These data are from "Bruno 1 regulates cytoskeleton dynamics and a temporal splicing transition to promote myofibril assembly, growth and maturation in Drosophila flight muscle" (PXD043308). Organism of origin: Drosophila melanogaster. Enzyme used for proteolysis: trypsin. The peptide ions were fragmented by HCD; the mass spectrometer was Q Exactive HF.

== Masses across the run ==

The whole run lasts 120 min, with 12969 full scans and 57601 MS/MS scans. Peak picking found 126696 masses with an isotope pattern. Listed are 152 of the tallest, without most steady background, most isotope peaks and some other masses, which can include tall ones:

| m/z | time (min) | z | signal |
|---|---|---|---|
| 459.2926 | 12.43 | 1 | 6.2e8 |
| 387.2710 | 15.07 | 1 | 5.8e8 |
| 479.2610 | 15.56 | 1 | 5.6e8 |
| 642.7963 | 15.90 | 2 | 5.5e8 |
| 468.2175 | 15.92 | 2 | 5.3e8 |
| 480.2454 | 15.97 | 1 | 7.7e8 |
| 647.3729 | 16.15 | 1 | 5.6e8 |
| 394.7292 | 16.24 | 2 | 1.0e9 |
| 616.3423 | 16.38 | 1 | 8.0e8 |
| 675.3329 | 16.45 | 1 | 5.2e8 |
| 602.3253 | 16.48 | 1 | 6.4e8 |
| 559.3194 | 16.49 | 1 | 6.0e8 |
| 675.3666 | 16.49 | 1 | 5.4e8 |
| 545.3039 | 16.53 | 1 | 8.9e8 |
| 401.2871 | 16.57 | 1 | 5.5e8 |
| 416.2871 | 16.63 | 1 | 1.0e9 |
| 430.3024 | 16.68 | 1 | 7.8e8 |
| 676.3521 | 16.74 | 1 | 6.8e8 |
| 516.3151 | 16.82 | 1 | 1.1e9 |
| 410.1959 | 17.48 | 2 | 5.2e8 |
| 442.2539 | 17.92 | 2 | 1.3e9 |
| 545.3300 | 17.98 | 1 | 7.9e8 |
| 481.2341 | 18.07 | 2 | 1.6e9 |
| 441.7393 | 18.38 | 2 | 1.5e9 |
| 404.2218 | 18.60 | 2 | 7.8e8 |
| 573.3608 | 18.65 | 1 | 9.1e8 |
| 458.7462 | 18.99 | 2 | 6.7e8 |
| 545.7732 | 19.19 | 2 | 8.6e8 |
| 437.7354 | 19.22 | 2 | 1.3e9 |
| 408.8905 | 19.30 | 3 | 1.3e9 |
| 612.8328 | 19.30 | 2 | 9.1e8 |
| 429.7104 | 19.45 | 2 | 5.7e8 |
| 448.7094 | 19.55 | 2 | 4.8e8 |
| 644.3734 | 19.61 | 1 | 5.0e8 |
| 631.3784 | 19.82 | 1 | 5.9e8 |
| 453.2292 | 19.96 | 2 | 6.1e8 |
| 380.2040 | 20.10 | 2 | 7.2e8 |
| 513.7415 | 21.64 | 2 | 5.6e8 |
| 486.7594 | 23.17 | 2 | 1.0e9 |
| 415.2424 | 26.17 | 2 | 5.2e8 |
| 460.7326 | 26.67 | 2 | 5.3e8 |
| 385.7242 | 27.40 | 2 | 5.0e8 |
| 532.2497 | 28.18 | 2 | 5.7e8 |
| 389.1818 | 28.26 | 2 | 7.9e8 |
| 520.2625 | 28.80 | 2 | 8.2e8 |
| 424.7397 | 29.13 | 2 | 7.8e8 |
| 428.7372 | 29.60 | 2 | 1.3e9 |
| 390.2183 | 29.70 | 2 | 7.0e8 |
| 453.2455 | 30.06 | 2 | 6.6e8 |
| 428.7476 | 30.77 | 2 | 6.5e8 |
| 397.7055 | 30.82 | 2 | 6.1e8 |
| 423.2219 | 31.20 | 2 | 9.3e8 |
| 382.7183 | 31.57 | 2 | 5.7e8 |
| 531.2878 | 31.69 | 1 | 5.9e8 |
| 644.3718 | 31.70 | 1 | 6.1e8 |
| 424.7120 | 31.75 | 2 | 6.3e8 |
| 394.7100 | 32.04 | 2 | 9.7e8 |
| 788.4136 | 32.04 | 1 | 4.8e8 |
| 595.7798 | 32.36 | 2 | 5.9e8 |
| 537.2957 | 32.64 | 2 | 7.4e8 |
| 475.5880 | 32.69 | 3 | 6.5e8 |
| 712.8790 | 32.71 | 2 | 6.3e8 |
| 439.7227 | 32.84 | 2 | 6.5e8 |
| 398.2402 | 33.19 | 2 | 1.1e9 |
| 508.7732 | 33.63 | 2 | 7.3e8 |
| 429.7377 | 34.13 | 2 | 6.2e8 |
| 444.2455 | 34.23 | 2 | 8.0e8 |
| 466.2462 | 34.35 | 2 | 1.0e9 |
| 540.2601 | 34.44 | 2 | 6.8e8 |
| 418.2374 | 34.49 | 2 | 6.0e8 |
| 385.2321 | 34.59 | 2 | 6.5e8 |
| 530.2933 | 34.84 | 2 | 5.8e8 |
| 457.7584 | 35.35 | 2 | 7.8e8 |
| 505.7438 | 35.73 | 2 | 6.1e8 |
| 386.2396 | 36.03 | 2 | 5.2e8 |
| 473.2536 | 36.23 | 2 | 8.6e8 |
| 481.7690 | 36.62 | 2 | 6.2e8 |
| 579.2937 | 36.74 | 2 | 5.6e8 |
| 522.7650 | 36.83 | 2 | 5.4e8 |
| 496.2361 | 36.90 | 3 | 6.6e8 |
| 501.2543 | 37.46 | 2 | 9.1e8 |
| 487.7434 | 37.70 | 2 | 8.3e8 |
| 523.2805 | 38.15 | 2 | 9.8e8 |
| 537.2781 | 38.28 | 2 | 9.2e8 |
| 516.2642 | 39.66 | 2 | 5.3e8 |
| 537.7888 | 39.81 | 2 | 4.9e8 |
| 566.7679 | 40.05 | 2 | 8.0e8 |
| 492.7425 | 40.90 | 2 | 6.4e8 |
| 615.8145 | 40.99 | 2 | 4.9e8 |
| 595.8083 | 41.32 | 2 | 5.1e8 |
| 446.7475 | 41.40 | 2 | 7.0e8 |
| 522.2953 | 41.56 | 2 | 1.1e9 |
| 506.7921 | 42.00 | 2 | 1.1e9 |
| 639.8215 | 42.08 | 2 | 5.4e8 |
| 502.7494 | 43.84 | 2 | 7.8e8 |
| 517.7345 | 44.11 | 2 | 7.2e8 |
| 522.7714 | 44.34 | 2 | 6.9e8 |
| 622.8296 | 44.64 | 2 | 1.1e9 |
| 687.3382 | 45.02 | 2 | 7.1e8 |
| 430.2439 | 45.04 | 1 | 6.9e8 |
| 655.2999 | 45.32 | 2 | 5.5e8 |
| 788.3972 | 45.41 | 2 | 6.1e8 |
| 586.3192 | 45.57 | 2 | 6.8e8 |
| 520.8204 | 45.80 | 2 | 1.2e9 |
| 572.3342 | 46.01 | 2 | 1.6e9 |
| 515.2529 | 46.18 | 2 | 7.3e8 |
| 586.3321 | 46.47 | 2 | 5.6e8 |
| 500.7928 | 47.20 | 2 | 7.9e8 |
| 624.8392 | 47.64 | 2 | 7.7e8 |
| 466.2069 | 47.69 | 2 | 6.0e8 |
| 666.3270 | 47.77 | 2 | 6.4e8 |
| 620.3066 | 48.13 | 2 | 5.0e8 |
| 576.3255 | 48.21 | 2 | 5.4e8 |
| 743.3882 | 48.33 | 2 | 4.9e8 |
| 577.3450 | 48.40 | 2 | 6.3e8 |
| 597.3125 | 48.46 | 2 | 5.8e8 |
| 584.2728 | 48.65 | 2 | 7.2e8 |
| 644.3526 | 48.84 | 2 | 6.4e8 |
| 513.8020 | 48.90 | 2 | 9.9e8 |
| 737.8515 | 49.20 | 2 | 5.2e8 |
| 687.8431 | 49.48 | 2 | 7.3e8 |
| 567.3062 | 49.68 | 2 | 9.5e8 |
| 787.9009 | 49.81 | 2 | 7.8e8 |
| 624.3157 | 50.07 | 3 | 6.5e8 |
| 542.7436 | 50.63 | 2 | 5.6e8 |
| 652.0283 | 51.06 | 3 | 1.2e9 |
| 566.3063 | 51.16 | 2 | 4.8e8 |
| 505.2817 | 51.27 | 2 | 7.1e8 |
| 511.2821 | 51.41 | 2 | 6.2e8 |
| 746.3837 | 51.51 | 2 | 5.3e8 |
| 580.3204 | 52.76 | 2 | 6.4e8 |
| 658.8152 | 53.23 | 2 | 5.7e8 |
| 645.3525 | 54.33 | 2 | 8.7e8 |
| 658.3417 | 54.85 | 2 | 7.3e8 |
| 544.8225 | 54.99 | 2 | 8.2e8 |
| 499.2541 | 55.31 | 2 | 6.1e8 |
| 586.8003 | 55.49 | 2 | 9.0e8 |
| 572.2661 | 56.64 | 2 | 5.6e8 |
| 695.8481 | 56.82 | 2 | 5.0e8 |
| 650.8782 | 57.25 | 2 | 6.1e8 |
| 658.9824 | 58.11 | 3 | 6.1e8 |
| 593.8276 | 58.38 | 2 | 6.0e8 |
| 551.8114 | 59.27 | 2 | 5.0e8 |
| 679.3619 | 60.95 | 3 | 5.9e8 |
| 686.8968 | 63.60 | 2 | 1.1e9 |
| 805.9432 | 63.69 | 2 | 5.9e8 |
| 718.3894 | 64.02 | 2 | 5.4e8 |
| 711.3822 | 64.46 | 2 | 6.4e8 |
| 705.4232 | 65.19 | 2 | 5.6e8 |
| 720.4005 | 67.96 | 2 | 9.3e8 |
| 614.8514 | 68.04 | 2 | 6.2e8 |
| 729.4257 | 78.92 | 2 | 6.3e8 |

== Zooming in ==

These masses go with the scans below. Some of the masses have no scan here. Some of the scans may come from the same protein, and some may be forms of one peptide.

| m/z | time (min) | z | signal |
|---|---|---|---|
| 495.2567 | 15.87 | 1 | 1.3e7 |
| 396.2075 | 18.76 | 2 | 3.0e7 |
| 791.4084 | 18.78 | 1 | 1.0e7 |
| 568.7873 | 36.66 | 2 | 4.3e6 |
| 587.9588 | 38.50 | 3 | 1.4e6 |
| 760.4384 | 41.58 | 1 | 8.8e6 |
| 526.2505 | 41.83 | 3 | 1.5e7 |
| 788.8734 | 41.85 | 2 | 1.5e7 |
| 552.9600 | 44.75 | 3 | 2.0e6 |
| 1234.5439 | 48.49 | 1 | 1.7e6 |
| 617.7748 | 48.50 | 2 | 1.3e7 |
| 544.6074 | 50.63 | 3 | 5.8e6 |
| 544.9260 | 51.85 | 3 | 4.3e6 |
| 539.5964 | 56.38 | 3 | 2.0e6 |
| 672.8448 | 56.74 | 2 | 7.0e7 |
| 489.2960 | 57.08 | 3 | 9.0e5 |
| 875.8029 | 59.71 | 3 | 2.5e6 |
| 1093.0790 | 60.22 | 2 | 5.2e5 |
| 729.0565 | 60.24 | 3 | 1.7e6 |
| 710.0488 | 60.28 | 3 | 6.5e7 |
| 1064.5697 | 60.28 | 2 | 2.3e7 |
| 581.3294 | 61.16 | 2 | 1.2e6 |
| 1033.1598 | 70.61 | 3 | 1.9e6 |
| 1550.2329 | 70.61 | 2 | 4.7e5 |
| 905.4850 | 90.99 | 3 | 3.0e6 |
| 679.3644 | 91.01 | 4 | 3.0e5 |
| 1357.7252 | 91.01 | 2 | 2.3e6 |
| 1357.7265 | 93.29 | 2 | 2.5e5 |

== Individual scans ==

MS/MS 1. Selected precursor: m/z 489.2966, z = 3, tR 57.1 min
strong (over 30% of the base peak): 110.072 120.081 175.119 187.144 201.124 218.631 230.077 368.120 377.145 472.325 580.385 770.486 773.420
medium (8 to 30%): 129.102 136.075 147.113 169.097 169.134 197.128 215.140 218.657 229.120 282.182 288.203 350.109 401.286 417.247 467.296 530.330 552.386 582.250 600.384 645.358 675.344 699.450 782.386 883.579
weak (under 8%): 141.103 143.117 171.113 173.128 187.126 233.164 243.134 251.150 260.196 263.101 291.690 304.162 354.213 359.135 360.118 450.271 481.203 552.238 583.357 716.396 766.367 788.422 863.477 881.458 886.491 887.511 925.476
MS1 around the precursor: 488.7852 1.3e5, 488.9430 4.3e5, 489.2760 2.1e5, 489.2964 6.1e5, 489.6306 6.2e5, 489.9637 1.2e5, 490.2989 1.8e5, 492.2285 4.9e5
Likeliest peptide: K(cam)PAIIIGADLLER
Conf.: low, 45%
Competing matches: (cam)-KPAIIIGADLLER (very low, 25%); none of these (very low, 30%)
Fragment assignments, taking the likeliest candidate:
169.097	b3-NH3^2+
175.119	y1
282.182	b5-NH3^2+
304.162	y2
354.213	b3
417.247	y3
450.271	b4-NH3
467.296	b4
530.330	y4
552.386	a5
580.385	b5
583.357	y11-H2O^2+
645.358	y5
716.396	y6
773.420	y7

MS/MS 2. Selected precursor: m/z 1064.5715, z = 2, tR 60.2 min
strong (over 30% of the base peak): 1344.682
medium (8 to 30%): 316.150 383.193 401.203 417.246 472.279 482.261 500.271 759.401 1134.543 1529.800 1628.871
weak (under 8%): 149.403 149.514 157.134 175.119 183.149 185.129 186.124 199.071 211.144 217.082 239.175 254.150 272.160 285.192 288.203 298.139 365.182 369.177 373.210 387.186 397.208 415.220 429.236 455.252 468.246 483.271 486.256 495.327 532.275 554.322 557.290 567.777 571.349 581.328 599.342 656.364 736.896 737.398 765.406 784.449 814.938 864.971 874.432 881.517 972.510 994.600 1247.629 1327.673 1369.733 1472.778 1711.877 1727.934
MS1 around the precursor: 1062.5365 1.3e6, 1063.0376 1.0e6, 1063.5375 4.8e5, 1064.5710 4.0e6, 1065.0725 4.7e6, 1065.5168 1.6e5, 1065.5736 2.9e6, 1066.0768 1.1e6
Likeliest peptide: ALSEVVGKPLPYDNLDELR
Conf.: very high, 99%
Fragment assignments:
157.134	a2
175.119	y1
183.149	int(PL-CO)
185.129	b2
186.124	int(GK)
199.071	int(SE-H2O)
211.144	int(PL)
217.082	int(SE)
254.150	b3-H2O
272.160	b3
285.192	int(VGK)
288.203	y2
298.139	int(SEV-H2O)
316.150	int(SEV)
373.210	a4
383.193	b4-H2O
401.203	b4
415.220	int(SEVV)
417.246	y3
429.236	int(LSEV)
472.279	a5
482.261	b5-H2O
500.271	b5
532.275	y4
567.777	y9^2+
571.349	a6
581.328	b6-H2O
599.342	b6
656.364	b7
736.896	y12^2+
737.398	y12^2+ M+1
759.401	y6
765.406	y13^2+
784.449	b8
814.938	y14^2+
874.432	y7
881.517	b9
972.510	y17^2+
994.600	b10
1134.543	y9
1247.629	y10
1327.673	y11-NH3
1344.682	y11
1369.733	b13
1472.778	y12
1529.800	y13
1628.871	y14
1711.877	b16
1727.934	y15

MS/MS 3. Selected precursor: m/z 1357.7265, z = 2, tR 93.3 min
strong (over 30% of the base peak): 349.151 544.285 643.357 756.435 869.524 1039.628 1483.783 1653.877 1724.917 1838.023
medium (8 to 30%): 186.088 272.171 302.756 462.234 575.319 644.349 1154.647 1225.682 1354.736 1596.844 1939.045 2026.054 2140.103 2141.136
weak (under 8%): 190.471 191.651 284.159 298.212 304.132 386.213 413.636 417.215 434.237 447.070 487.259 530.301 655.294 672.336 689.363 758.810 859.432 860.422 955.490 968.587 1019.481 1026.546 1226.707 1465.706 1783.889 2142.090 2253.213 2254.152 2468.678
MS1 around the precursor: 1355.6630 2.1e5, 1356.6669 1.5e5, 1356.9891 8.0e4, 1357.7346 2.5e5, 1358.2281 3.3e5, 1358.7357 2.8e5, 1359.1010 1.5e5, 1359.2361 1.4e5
Likeliest peptide: ANYLLNSTIAGLEEADAVLLVGTNPR
Conf.: very high, 99%
Fragment assignments:
186.088	b2
272.171	y2
349.151	b3
386.213	y3
434.237	a4
462.234	b4
487.259	y4
544.285	y5
575.319	b5
643.357	y6
672.336	b6-NH3
689.363	b6
756.435	y7
859.432	b8-H2O
860.422	b8-NH3
869.524	y8
968.587	y9
1039.628	y10
1154.647	y11
1225.682	y12
1354.736	y13
1483.783	y14
1596.844	y15
1653.877	y16
1724.917	y17
1838.023	y18
1939.045	y19
2026.054	y20
2140.103	y21
2253.213	y22

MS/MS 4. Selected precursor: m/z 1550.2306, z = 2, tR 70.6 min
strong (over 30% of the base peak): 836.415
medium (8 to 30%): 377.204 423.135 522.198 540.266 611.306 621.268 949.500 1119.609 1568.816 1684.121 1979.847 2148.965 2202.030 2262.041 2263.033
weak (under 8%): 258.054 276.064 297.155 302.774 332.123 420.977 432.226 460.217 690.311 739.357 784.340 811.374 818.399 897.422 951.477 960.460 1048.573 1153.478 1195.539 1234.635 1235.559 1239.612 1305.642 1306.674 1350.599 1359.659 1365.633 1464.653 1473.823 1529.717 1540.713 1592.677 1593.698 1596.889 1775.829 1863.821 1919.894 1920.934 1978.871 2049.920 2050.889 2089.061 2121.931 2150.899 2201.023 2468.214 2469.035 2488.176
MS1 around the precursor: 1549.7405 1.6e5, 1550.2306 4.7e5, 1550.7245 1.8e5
Likeliest peptide: DC(cam)FVVYIGSHGDNGASIADAVLPGAAYTEK via the M+2 peak
Conf.: moderate, 70%
Competing matches: DC(cam)FVVYIGSHGDN(deam)GASIADAVLPGAAYTEK via the M+1 peak (very low, 30%)
Fragment assignments, taking the likeliest candidate:
258.054	b2-H2O
276.064	b2
297.155	int(PGAA)
377.204	y3
423.135	b3
460.217	int(PGAAY)
522.198	b4
540.266	y4
611.306	y5
621.268	b5
739.357	y7
784.340	b6
818.399	y8-H2O
836.415	y8
897.422	b7
949.500	y9
951.477	y20-H2O^2+
960.460	y20^2+
1048.573	y10
1119.609	y11
1234.635	y12
1235.559	b11
1350.599	b12
1540.713	p-NH3^2+
1592.677	b15
1863.821	b18
1978.871	b19
2049.920	b20
2148.965	b21
2201.023	y23
2202.030	y23 M+1
2262.041	b22
2263.033	b22 M+1

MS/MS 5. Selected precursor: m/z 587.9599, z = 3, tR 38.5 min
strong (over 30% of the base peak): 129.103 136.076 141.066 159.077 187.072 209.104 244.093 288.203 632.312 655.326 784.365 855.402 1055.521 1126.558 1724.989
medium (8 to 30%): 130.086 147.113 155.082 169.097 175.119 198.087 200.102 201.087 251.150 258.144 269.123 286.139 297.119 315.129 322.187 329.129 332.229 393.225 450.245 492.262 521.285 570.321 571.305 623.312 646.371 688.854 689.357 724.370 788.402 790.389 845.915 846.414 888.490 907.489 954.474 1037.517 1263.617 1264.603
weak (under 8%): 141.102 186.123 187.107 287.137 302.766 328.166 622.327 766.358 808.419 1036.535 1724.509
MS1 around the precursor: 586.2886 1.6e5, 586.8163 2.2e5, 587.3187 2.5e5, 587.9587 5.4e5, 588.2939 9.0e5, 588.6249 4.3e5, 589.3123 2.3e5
Likeliest peptide: ADGAAIHATVAEYC(cam)K(cam)K
Conf.: high, 90%
Fragment assignments:
129.103	y1-H2O
130.086	y1-NH3
136.076	imm. Y
147.113	y1
159.077	a2
187.072	b2
200.102	int(GAA)
201.087	int(AE)
209.104	int(HA)
244.093	b3
251.150	int(IH)
287.137	a4
297.119	b4-H2O
315.129	b4
322.187	int(AIH)
328.166	y4^2+
332.229	y2
393.225	int(AAIH)
492.262	y3
623.312	y10-H2O^2+
632.312	y10^2+
655.326	y4
688.854	y11^2+
724.370	y12^2+
766.358	y5-H2O
784.365	y5
788.402	y14^2+
790.389	b9-H2O
845.915	y15^2+
846.414	y15^2+ M+1
855.402	y6
954.474	y7
1037.517	y8-H2O
1055.521	y8
1126.558	y9
1263.617	y10

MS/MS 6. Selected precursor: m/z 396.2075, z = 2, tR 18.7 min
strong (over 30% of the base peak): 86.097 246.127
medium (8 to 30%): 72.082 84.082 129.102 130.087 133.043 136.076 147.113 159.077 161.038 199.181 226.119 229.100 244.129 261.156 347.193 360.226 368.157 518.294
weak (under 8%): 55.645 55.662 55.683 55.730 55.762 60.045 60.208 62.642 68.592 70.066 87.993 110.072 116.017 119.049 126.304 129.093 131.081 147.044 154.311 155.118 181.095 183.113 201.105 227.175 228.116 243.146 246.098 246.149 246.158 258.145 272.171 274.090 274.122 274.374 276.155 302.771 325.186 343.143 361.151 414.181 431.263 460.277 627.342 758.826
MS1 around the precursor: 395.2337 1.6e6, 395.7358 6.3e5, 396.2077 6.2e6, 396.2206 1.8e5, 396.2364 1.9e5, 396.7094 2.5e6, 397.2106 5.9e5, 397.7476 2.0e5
Likeliest peptide: C(cam)ISAVNK
Conf.: very high, 99%
Fragment assignments:
60.045	imm. S
72.082	imm. V
84.082	imm. K-NH3
86.097	imm. L/I
129.102	y1-H2O
130.087	y1-NH3
131.081	int(SA-CO)
133.043	a1
147.113	y1
159.077	int(SA)
243.146	y2-H2O
244.129	y2-NH3
246.127	a2
258.145	int(SAV)
261.156	y2
274.122	b2
343.143	b3-H2O
360.226	y3
361.151	b3
414.181	b4-H2O
431.263	y4
518.294	y5

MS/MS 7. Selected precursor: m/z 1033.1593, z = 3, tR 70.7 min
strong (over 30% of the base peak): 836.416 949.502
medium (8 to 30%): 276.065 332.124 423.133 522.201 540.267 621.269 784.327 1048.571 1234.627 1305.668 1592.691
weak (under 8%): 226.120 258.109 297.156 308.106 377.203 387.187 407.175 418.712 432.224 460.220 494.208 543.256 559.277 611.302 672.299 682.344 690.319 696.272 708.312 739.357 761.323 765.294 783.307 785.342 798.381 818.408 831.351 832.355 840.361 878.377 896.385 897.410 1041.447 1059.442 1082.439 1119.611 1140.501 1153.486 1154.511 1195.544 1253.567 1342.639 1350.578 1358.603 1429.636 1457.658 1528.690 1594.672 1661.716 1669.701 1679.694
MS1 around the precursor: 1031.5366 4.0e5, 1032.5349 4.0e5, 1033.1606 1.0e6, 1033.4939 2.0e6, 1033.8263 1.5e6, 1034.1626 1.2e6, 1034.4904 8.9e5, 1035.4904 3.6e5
Likeliest peptide: DC(cam)FVVYIGSHGDNGASIADAVLPGAAYTEK
Conf.: very high, 99%
Fragment assignments:
226.120	int(PGA)
258.109	int(ADA)
276.065	b2
297.156	int(PGAA)
308.106	int(C(cam)F)
377.203	y3
387.187	int(SIAD)
407.175	int(C(cam)FV)
418.712	y8^2+
423.133	b3
460.220	int(PGAAY)
494.208	a4
522.201	b4
540.267	y4
611.302	y5
621.269	b5
682.344	y6
739.357	y7
761.323	b14^2+
784.327	b6
818.408	y8-H2O
831.351	b16-H2O^2+
836.416	y8
840.361	b16^2+
897.410	b7
949.502	y9
1048.571	y10
1119.611	y11
1234.627	y12
1305.668	y13
1350.578	b12
1592.691	b15
1661.716	b16-H2O
1679.694	b16

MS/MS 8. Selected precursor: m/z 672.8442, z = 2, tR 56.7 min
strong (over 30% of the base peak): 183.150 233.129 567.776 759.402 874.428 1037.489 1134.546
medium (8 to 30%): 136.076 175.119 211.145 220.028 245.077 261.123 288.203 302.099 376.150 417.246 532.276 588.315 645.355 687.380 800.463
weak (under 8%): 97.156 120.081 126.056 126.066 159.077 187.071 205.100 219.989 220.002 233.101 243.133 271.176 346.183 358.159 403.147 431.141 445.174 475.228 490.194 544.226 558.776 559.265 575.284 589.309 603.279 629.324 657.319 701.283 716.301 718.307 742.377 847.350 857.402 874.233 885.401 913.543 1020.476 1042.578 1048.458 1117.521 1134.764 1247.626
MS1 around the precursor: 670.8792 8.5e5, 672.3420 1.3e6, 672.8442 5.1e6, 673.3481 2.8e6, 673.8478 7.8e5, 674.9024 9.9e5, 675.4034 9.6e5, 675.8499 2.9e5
Against scan 2, this peptide measures about 783.45 Da lighter. Shared peaks include scan 2's y2, y3, y4, y6, y7, y9, y9^2+ and y10. Moved by the same mass: that scan's b10 to 211.145 (b2 here).
Likeliest peptide: PLPYDNLDELR
Conf.: very high, 99%
Fragment assignments:
136.076	imm. Y
175.119	y1
183.150	a2
211.145	b2
233.129	int(PY-CO)
243.133	int(EL)
245.077	int(DE)
261.123	int(PY)
271.176	y2-NH3
288.203	y2
358.159	int(LDE)
376.150	int(PYD)
417.246	y3
490.194	int(PYDN)
532.276	y4
558.776	y9-H2O^2+
559.265	y9-NH3^2+
567.776	y9^2+
603.279	int(PYDNL)
645.355	y5
718.307	int(PYDNLD)
742.377	y6-NH3
759.402	y6
857.402	y7-NH3
874.428	y7
1037.489	y8
1117.521	y9-NH3
1134.546	y9
1247.626	y10

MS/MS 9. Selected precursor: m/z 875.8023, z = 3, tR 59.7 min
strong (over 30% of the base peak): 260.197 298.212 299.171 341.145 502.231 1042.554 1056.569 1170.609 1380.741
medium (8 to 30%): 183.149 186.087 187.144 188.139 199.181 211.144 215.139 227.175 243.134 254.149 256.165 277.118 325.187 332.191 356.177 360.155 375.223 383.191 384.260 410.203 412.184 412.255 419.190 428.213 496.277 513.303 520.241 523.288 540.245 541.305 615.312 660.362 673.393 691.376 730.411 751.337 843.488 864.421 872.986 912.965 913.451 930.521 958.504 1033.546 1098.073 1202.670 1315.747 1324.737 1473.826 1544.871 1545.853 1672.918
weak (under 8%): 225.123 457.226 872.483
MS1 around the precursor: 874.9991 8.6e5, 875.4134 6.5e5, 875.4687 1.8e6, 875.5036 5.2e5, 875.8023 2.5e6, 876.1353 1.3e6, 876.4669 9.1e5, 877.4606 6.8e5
Likeliest peptide: LGQLEPAGDAGAAGTISK(cm)SIGGGAIDIK
Conf.: very low, 35%
Competing matches: none of these (moderate, 65%)
Fragment assignments:
186.087	int(GGA)
260.197	y2
299.171	b3
341.145	int(PAGD)
375.223	y3
384.260	a4
412.184	int(PAGDA)
412.255	b4
428.213	int(GQLE)
513.303	a5
523.288	b5-H2O
541.305	b5
673.393	y7
691.376	b7-H2O
730.411	y8
843.488	y9
864.421	b9-NH3
872.986	y19^2+
930.521	y10
1545.853	y16

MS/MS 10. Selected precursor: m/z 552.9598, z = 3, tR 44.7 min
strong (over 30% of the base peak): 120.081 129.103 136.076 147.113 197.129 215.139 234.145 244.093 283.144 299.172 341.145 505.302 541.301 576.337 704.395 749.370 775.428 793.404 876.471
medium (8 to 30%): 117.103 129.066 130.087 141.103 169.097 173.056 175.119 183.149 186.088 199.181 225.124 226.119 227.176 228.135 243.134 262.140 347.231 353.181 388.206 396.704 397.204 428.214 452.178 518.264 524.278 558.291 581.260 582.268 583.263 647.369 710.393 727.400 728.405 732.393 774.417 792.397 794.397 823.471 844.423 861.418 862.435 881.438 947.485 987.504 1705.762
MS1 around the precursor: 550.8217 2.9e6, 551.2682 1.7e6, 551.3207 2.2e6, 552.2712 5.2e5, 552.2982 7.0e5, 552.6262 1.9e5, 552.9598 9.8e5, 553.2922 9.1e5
Likeliest peptide: LGQLEPAGDAGAAGTISK via the M+1 peak
Conf.: very high, 99%
Fragment assignments:
129.103	y1-H2O
130.087	y1-NH3
147.113	y1
226.119	int(PAG)
234.145	y2
244.093	int(AGD)
299.172	b3
341.145	int(PAGD)
347.231	y3
428.214	int(GQLE)
505.302	y5
524.278	b5-NH3
541.301	b5
558.291	y13^2+
576.337	y6
647.369	y7
704.395	y8
775.428	y9
881.438	b9
947.485	y11

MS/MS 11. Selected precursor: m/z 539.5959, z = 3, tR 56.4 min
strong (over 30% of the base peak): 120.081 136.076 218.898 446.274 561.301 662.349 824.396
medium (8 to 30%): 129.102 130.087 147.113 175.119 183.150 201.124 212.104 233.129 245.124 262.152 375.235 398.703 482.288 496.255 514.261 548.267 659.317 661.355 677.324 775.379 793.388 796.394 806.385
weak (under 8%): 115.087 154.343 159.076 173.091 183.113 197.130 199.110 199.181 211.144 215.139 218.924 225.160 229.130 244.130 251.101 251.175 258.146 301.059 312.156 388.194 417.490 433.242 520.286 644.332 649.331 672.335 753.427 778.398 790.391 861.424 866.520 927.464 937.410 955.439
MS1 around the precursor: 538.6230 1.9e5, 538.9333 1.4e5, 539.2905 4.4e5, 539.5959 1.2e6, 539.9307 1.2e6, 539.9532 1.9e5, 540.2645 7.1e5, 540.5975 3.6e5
Likeliest peptide: ELRDYFMTDAISR
Conf.: very high, 99%
Fragment assignments:
120.081	imm. F
136.076	imm. Y
175.119	y1
183.113	int(IS-H2O)
201.124	int(IS)
215.139	a2
245.124	y2-NH3
262.152	y2
375.235	y3
388.194	y7-H2O^2+
446.274	y4
496.255	b4-H2O
514.261	b4
561.301	y5
644.332	y6-H2O
649.331	a5
659.317	b5-H2O
662.349	y6
677.324	b5
775.379	y7-H2O
793.388	y7
806.385	b6-H2O
824.396	b6
955.439	b7

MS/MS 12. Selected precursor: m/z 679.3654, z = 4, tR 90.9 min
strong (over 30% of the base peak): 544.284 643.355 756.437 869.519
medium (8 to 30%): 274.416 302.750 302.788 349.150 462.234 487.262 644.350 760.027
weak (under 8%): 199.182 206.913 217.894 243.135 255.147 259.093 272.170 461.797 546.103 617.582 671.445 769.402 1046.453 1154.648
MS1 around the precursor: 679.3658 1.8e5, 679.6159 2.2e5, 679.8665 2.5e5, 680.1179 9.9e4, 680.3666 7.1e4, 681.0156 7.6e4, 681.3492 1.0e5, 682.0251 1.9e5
The same neutral mass as scan 3, in a different charge state, but 2 min earlier. Shared peaks include scan 3's b4, y2, y4, y5, y6, y7, y8 and y11.
Likeliest peptide: ANYLLNSTIAGLEEADAVLLVGTNPR
Conf.: high, 90%
Fragment assignments:
243.135	int(LE)
255.147	y2-NH3
259.093	int(EE)
272.170	y2
349.150	b3
462.234	b4
487.262	y4
544.284	y5
643.355	y6
756.437	y7
869.519	y8
1154.648	y11

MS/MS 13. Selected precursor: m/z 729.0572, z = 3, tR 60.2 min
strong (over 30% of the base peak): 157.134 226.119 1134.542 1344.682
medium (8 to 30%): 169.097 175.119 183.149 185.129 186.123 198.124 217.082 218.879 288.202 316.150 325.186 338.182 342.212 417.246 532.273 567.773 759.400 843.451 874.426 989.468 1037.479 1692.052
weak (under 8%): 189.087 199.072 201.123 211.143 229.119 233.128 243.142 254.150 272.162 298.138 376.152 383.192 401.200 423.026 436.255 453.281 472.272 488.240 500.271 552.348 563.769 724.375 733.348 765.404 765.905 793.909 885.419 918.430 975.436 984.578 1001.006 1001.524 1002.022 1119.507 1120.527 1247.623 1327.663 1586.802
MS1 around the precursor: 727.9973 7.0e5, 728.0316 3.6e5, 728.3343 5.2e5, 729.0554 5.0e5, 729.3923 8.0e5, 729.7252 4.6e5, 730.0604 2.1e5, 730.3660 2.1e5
Relative to scan 2, the neutral mass is about 57.02 Da heavier. The peaks in common include scan 2's y3, y4, y6, y7, y9, y9^2+, y10 and y11. Shifted by that mass, divided by the ion's charge: that scan's y12^2+ to 765.404, y13 to 1586.802, y13^2+ to 793.909, y14^2+ to 843.451, y17^2+ to 1001.006.
Likeliest peptide: ALSEVVGK(cam)PLPYDNLDELR
Conf.: high, 90%
Fragment assignments:
157.134	a2
175.119	y1
183.149	int(PL-CO)
185.129	b2
189.087	int(SE-CO)
199.072	int(SE-H2O)
201.123	int(LS)
211.143	int(PL)
217.082	int(SE)
229.119	int(EV)
254.150	b3-H2O
272.162	b3
288.202	y2
298.138	int(SEV-H2O)
316.150	int(SEV)
342.212	int(VGK(cam))
376.152	int(PYD)
383.192	b4-H2O
401.200	b4
417.246	y3
453.281	int(GK(cam)PL)
500.271	b5
532.273	y4
567.773	y9^2+
759.400	y6
765.404	y12^2+
765.905	y12^2+ M+1
793.909	y13^2+
843.451	y14^2+
874.426	y7
1001.006	y17^2+
1037.479	y8
1134.542	y9
1247.623	y10
1327.663	y11-NH3
1344.682	y11
1586.802	y13

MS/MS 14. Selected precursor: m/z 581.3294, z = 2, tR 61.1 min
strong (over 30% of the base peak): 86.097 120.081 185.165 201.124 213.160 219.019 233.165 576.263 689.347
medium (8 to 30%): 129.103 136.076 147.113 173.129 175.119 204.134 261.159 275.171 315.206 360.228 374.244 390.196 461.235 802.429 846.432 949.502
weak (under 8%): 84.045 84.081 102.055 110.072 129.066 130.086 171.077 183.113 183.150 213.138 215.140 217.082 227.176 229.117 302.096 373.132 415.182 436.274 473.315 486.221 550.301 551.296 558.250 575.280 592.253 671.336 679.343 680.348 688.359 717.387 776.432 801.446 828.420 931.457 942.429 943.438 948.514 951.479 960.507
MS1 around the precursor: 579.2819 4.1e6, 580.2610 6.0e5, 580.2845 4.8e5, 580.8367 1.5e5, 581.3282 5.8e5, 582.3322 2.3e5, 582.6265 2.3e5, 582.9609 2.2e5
Likeliest peptide: VLFLLN(deam)ADAGK
Conf.: very high, 99%
Fragment assignments:
84.081	imm. K-NH3
86.097	imm. L/I
120.081	imm. F
129.066	int(AG)
129.103	y1-H2O
130.086	y1-NH3
147.113	y1
185.165	a2
201.124	int(LN(deam)-CO)
204.134	y2
213.160	b2
227.176	int(LL)
229.117	int(LN(deam))
233.165	int(LF-CO)
261.159	int(LF)
275.171	y3
302.096	int(N(deam)AD)
360.228	b3
373.132	int(N(deam)ADA)
374.244	int(LFL)
390.196	y4
415.182	int(LN(deam)AD)
461.235	y5
473.315	b4
558.250	y6-H2O
576.263	y6
671.336	y7-H2O
689.347	y7
802.429	y8
949.502	y9

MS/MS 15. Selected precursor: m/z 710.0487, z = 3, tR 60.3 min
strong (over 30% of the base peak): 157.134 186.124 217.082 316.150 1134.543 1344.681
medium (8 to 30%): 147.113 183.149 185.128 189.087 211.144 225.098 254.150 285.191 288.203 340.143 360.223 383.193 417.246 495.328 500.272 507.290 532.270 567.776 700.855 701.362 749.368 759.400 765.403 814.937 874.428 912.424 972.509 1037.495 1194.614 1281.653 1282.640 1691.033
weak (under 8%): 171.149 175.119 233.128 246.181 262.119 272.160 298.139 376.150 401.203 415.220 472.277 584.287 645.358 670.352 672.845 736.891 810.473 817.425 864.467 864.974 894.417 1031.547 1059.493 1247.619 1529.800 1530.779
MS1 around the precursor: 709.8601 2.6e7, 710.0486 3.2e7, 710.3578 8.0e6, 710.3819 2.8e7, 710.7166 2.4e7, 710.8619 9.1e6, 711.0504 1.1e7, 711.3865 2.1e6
The same neutral mass as scan 2, in a different charge state and at about the same time. Recurring here: that scan's y9^2+, y10, y11, y12^2+, y13, y13^2+, y14^2+ and y17^2+.
Likeliest peptide: ALSEVVGKPLPYDNLDELR
Conf.: very high, 99%
Fragment assignments:
157.134	a2
175.119	y1
183.149	int(PL-CO)
185.128	b2
186.124	int(GK)
189.087	int(SE-CO)
211.144	int(PL)
217.082	int(SE)
254.150	b3-H2O
272.160	b3
285.191	int(VGK)
288.203	y2
298.139	int(SEV-H2O)
316.150	int(SEV)
376.150	int(PYD)
383.193	b4-H2O
401.203	b4
415.220	int(SEVV)
417.246	y3
472.277	a5
500.272	b5
532.270	y4
567.776	y9^2+
645.358	y5
672.845	y11^2+
736.891	y12^2+
759.400	y6
765.403	y13^2+
814.937	y14^2+
864.467	y15^2+
864.974	y15^2+ M+1
874.428	y7
972.509	y17^2+
1037.495	y8
1134.543	y9
1247.619	y10
1344.681	y11
1529.800	y13
Likely also present: HSYTLFYFNVK (2+), giving y1 147.113, b2 225.098, y2 246.181, y3 360.223, y4 507.290, y5 670.352, b6 749.368, y6 817.425, b7 912.424, b8 1059.493, y9 1194.614, y10 1281.653

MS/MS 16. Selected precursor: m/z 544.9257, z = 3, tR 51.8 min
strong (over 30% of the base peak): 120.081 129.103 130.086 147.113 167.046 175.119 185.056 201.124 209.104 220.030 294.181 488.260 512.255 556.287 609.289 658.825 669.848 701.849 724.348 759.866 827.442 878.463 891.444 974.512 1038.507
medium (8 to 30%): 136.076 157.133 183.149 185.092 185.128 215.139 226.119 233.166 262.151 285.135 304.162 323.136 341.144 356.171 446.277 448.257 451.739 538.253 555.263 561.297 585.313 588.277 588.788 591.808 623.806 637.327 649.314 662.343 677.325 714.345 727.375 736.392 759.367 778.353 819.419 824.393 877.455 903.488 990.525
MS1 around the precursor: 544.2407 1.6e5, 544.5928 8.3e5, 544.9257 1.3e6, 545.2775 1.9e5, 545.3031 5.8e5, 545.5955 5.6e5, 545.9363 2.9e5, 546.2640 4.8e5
Compared with scan 11, this peptide measures about 15.99 Da heavier. Recurring here: that scan's b5, b6, y1, y2, y4, y5 and y6.
Likeliest peptide: ELRDYFM(ox)TDAISR
Conf.: very high, 99%
Fragment assignments:
120.081	imm. F
136.076	imm. Y
175.119	y1
215.139	a2
262.151	y2
446.277	y4
561.297	y5
662.343	y6
677.325	b5
824.393	b6

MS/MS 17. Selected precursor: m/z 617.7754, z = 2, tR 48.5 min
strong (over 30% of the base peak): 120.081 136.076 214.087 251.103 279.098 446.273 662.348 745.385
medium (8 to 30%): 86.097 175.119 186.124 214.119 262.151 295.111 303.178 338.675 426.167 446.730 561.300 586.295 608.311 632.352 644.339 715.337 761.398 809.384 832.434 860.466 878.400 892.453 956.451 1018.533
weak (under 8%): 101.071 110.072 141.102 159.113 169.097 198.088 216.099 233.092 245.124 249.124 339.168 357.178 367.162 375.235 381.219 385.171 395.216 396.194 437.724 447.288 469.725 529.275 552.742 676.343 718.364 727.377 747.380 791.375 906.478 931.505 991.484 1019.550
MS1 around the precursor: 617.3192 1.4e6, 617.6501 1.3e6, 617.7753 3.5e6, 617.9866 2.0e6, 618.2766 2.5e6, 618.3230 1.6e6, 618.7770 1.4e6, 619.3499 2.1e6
Against scan 16, this peptide measures about 398.22 Da lighter. Shared peaks include that scan's y1, y2, y4, y5 and y6. Moved by the same mass: scan 16's b5 to 279.098 (b2 here), b6 to 426.167 (b3 here).
Likeliest peptide: DYFM(ox)TDAISR
Conf.: very high, 99%
Fragment assignments:
86.097	imm. L/I
120.081	imm. F
136.076	imm. Y
175.119	y1
245.124	y2-NH3
251.103	a2
262.151	y2
279.098	b2
295.111	int(FM(ox))
375.235	y3
396.194	y7-H2O^2+
426.167	b3
446.273	y4
469.725	y8-H2O^2+
561.300	y5
644.339	y6-H2O
662.348	y6
745.385	y7-CH4SO
791.375	y7-H2O
809.384	y7
892.453	y8-CH4SO
956.451	y8

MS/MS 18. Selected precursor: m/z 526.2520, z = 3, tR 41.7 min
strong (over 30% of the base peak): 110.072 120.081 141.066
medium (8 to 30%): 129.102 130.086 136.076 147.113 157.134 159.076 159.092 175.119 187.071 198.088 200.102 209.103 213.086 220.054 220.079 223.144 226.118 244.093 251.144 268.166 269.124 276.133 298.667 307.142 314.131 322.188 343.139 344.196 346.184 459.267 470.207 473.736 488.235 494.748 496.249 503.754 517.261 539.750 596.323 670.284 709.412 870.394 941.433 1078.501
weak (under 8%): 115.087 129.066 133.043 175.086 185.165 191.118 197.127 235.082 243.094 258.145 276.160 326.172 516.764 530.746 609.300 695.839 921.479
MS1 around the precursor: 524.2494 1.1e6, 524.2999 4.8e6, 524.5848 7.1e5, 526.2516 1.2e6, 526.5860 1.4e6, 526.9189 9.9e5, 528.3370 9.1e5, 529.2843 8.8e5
Against scan 5, the neutral mass is about 185.12 Da lighter. Shared peaks include scan 5's b2, b3 and y1. Shifted by that mass: that scan's y3 to 307.142 (y2 here), y4 to 470.207 (y3 here), y6 to 670.284 (y5 here), y8 to 870.394 (y7 here), y9 to 941.433 (y8 here).
Likeliest peptide: ADGAAIHATVAEYC(cam)K
Conf.: very high, 99%
Fragment assignments:
110.072	imm. H
129.102	y1-H2O
130.086	y1-NH3
133.043	imm. C(cam)
136.076	imm. Y
147.113	y1
159.076	a2
187.071	b2
200.102	int(GAA)
244.093	b3
307.142	y2
322.188	int(AIH)
470.207	y3
530.746	y9-H2O^2+
539.750	y9^2+
670.284	y5
695.839	y13^2+
870.394	y7
941.433	y8
1078.501	y9

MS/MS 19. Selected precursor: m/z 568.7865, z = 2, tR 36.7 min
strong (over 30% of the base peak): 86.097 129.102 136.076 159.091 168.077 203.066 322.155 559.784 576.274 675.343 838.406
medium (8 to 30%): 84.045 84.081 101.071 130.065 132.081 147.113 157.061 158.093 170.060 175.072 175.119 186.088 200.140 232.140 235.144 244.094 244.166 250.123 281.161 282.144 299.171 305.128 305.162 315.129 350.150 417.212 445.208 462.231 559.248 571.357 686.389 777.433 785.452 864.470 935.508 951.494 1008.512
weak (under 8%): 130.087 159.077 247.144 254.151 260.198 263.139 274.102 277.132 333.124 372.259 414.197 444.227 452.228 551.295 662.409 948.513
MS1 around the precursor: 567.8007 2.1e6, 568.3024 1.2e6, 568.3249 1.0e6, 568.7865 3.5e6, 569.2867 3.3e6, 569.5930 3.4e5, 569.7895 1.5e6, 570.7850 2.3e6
Likeliest peptide: QGIYVNTEGR
Conf.: very high, 99%
Fragment assignments:
84.045	imm. E-H2O
86.097	imm. L/I
101.071	a1
136.076	imm. Y
158.093	a2
168.077	b2-H2O
175.119	y1
186.088	b2
232.140	y2
235.144	int(YV-CO)
263.139	int(YV)
281.161	b3-H2O
282.144	b3-NH3
299.171	b3
444.227	b4-H2O
445.208	b4-NH3
462.231	b4
559.248	y5-NH3
559.784	p-H2O^2+
576.274	y5
675.343	b6
838.406	y7
951.494	y8
1008.512	y9

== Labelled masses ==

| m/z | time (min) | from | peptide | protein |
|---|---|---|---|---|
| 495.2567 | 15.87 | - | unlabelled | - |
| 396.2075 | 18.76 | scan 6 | C(cam)ISAVNK | ND-75 |
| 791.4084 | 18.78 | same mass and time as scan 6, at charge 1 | C(cam)ISAVNK | ND-75 |
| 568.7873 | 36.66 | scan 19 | QGIYVNTEGR | ND-75 |
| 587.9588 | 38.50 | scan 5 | ADGAAIHATVAEYC(cam)K(cam)K | ND-75 |
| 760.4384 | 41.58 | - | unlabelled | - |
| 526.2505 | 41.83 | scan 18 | ADGAAIHATVAEYC(cam)K | ND-75 |
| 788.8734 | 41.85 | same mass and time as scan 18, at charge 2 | ADGAAIHATVAEYC(cam)K | ND-75 |
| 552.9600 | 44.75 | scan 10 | LGQLEPAGDAGAAGTISK via the M+1 peak | ND-75 |
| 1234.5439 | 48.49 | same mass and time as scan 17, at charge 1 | DYFM(ox)TDAISR | ND-75 |
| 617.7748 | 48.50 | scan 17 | DYFM(ox)TDAISR | ND-75 |
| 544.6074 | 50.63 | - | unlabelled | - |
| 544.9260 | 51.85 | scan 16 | ELRDYFM(ox)TDAISR | ND-75 |
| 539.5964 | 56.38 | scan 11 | ELRDYFMTDAISR | ND-75 |
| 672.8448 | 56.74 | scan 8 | PLPYDNLDELR | ND-75 |
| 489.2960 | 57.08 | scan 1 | K(cam)PAIIIGADLLER (only a guess) | ND-75, if the peptide is right |
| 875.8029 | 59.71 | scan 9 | LGQLEPAGDAGAAGTISK(cm)SIGGGAIDIK (only a guess) | ND-75, if the peptide is right |
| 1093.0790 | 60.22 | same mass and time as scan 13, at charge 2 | ALSEVVGK(cam)PLPYDNLDELR | ND-75 |
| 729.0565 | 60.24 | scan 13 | ALSEVVGK(cam)PLPYDNLDELR | ND-75 |
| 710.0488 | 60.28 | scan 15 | ALSEVVGKPLPYDNLDELR | ND-75 |
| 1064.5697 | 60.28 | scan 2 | ALSEVVGKPLPYDNLDELR | ND-75 |
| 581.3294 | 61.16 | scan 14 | VLFLLN(deam)ADAGK | ND-75 |
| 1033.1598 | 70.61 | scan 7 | DC(cam)FVVYIGSHGDNGASIADAVLPGAAYTEK | ND-75 |
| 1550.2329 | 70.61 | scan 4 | DC(cam)FVVYIGSHGDNGASIADAVLPGAAYTEK via the M+2 peak (uncertain) | ND-75 |
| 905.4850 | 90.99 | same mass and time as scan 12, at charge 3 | ANYLLNSTIAGLEEADAVLLVGTNPR | ND-75 |
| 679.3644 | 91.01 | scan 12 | ANYLLNSTIAGLEEADAVLLVGTNPR | ND-75 |
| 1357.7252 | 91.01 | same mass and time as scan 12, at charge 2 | ANYLLNSTIAGLEEADAVLLVGTNPR | ND-75 |
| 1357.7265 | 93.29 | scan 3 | ANYLLNSTIAGLEEADAVLLVGTNPR | ND-75 |

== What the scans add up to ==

- Scans 2, 3, 4, 5, 6, 7, 8, 10, 11, 12, 13, 14, 15, 16, 17, 18 and 19: 12 peptides of NADH-ubiquinone oxidoreductase 75 kDa subunit, mitochondrial (ND-75, Q94511). These scans cover residues 394-419, 495-510, 550-560, 569-608, 631-649, 662-679, 692-704 and 712-718 of its 731 residues. Scans 1 and 9 may belong here too.